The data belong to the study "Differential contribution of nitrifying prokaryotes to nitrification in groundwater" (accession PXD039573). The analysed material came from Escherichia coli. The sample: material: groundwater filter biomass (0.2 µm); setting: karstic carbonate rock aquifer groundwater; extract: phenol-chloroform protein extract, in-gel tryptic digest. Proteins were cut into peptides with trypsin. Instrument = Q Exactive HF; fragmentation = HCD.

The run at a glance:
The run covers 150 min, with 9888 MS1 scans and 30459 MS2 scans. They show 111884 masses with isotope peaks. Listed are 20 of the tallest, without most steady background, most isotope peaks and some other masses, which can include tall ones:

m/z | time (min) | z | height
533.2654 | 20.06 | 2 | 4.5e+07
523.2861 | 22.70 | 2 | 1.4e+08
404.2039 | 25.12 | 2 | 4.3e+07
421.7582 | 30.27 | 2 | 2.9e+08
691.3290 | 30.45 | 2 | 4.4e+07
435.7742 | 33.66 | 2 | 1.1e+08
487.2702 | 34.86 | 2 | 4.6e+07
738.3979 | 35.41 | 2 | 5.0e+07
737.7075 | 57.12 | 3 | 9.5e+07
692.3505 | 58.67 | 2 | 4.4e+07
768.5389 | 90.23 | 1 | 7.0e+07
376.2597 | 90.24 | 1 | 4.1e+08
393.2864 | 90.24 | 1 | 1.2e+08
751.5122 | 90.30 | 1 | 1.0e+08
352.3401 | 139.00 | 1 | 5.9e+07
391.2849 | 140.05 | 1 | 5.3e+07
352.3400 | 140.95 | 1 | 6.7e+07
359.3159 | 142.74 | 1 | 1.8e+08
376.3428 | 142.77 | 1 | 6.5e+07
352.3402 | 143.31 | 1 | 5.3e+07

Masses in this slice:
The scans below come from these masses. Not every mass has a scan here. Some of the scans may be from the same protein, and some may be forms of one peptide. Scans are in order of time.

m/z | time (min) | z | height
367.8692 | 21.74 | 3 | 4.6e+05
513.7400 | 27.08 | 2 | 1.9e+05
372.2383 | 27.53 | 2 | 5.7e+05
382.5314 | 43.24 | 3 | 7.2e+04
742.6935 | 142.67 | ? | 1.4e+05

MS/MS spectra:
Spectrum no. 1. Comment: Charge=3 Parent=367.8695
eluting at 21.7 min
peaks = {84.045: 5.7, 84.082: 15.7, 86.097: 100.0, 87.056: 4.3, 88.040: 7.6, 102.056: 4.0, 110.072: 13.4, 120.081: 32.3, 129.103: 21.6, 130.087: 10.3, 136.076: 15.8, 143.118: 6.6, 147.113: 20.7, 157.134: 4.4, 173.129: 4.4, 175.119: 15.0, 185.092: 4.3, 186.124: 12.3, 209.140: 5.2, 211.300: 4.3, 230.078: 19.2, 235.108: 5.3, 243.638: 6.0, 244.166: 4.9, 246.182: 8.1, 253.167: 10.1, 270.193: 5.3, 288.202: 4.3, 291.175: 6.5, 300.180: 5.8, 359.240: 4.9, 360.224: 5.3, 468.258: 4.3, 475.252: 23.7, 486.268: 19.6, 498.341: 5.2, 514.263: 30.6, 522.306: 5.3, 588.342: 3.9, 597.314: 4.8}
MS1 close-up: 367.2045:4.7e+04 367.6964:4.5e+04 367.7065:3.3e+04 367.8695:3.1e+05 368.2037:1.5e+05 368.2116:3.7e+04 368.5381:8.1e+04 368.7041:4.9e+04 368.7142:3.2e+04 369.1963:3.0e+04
Peptide: LRS[Formyl]EIDNVK (moderate)
Matched peaks: 84.045 immonium E-H2O, 84.082 immonium K-NH3, 86.097 immonium L/I, 87.056 immonium N, 88.040 immonium D, 102.056 immonium E, 129.103 y1-H2O, 130.087 y1-NH3, 147.113 y1, 230.078 internal DN, 246.182 y2, 253.167 b2-NH3, 270.193 b2, 360.224 y3, 475.252 y4, 486.268 a4, 514.263 b4, 588.342 y5

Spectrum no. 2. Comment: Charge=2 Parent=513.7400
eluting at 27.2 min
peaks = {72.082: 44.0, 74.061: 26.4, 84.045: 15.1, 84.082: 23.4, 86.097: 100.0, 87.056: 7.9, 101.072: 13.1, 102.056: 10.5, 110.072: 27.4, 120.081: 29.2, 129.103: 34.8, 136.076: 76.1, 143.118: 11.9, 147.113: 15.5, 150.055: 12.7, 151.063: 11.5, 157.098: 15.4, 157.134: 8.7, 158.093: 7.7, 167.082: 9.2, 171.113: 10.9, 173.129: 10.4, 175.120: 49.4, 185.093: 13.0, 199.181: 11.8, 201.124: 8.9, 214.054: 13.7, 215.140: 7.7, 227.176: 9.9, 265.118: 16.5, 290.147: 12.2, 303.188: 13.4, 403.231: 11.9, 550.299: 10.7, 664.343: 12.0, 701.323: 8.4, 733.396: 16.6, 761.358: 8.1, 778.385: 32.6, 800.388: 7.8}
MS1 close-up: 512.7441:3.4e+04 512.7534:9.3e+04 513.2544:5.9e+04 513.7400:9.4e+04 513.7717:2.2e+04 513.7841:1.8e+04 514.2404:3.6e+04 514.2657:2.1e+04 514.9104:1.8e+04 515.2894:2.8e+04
Peptide: TM[Oxidation]NNFLDR (very strong)
Matched peaks: 74.061 a1, 86.097 immonium L/I, 87.056 immonium N, 120.081 immonium F, 158.093 y1-NH3, 175.120 y1, 185.093 b2-CH4SO, 290.147 y2, 403.231 y3, 550.299 y4, 664.343 y5, 761.358 y6-NH3, 778.385 y6

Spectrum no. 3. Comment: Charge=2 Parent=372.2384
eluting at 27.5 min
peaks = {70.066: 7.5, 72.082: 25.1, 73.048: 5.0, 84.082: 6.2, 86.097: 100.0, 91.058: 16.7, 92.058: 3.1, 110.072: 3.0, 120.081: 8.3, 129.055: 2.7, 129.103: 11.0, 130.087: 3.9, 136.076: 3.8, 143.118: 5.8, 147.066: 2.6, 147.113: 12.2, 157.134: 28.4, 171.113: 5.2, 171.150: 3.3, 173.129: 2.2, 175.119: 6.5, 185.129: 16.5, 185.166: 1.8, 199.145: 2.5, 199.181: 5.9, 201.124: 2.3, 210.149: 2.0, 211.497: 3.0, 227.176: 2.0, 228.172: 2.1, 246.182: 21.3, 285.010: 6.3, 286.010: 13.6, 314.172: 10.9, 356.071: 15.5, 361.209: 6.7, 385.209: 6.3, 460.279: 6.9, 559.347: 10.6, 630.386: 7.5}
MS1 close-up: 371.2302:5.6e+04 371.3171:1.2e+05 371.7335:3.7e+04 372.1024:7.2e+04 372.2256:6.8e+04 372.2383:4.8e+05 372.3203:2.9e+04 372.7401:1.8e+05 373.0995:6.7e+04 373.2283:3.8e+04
Peptide: LAVELAK (moderate); alternatively AVIVDVK (very weak)
Matched peaks under the best match: 72.082 immonium V, 84.082 immonium K-NH3, 86.097 immonium L/I, 129.103 y1-H2O, 130.087 y1-NH3, 143.118 internal AV-CO, 147.113 y1, 157.134 a2, 171.113 internal AV, 185.129 b2, 201.124 y2-NH3, 314.172 internal ELA, 460.279 y4, 559.347 y5, 630.386 y6

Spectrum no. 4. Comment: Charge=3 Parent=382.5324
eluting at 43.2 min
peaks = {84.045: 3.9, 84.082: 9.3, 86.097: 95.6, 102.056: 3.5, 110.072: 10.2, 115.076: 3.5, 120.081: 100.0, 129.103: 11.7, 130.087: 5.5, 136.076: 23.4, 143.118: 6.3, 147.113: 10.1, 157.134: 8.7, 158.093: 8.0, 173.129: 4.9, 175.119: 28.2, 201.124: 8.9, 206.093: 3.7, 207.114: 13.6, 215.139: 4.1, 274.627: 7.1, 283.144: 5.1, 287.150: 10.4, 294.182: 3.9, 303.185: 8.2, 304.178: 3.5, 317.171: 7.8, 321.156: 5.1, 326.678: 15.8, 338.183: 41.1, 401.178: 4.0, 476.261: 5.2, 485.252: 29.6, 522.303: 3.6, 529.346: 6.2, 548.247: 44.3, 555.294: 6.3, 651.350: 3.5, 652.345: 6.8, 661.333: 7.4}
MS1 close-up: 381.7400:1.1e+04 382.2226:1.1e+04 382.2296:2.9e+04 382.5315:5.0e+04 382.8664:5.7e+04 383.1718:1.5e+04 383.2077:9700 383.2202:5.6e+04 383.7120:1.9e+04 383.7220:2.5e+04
Peptide: FREDLFYR (very strong)
Matched peaks: 84.045 immonium E-H2O, 86.097 immonium L/I, 102.056 immonium E, 120.081 immonium F, 136.076 immonium Y, 158.093 y1-NH3, 175.119 y1, 274.627 b4^2, 287.150 b2-NH3, 304.178 b2, 321.156 y2-NH3, 338.183 y2, 401.178 internal RED, 485.252 y3, 548.247 b4, 661.333 b5

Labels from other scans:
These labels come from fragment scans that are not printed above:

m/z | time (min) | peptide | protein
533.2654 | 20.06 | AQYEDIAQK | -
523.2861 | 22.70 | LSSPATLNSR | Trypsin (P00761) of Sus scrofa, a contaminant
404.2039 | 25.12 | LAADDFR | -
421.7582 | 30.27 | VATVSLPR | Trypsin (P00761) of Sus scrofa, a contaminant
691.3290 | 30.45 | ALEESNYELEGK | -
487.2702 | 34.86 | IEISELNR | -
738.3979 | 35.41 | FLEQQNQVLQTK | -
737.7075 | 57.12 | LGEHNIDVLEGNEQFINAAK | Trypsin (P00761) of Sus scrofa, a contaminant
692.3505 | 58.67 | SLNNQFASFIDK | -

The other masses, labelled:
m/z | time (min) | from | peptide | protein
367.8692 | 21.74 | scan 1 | LRS[Formyl]EIDNVK (uncertain) | -
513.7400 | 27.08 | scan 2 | TM[Oxidation]NNFLDR | -
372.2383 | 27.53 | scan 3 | LAVELAK (uncertain) | -
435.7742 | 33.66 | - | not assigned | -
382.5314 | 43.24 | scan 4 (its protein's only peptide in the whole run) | FREDLFYR | atoC (or a close relative) (rests on one peptide)
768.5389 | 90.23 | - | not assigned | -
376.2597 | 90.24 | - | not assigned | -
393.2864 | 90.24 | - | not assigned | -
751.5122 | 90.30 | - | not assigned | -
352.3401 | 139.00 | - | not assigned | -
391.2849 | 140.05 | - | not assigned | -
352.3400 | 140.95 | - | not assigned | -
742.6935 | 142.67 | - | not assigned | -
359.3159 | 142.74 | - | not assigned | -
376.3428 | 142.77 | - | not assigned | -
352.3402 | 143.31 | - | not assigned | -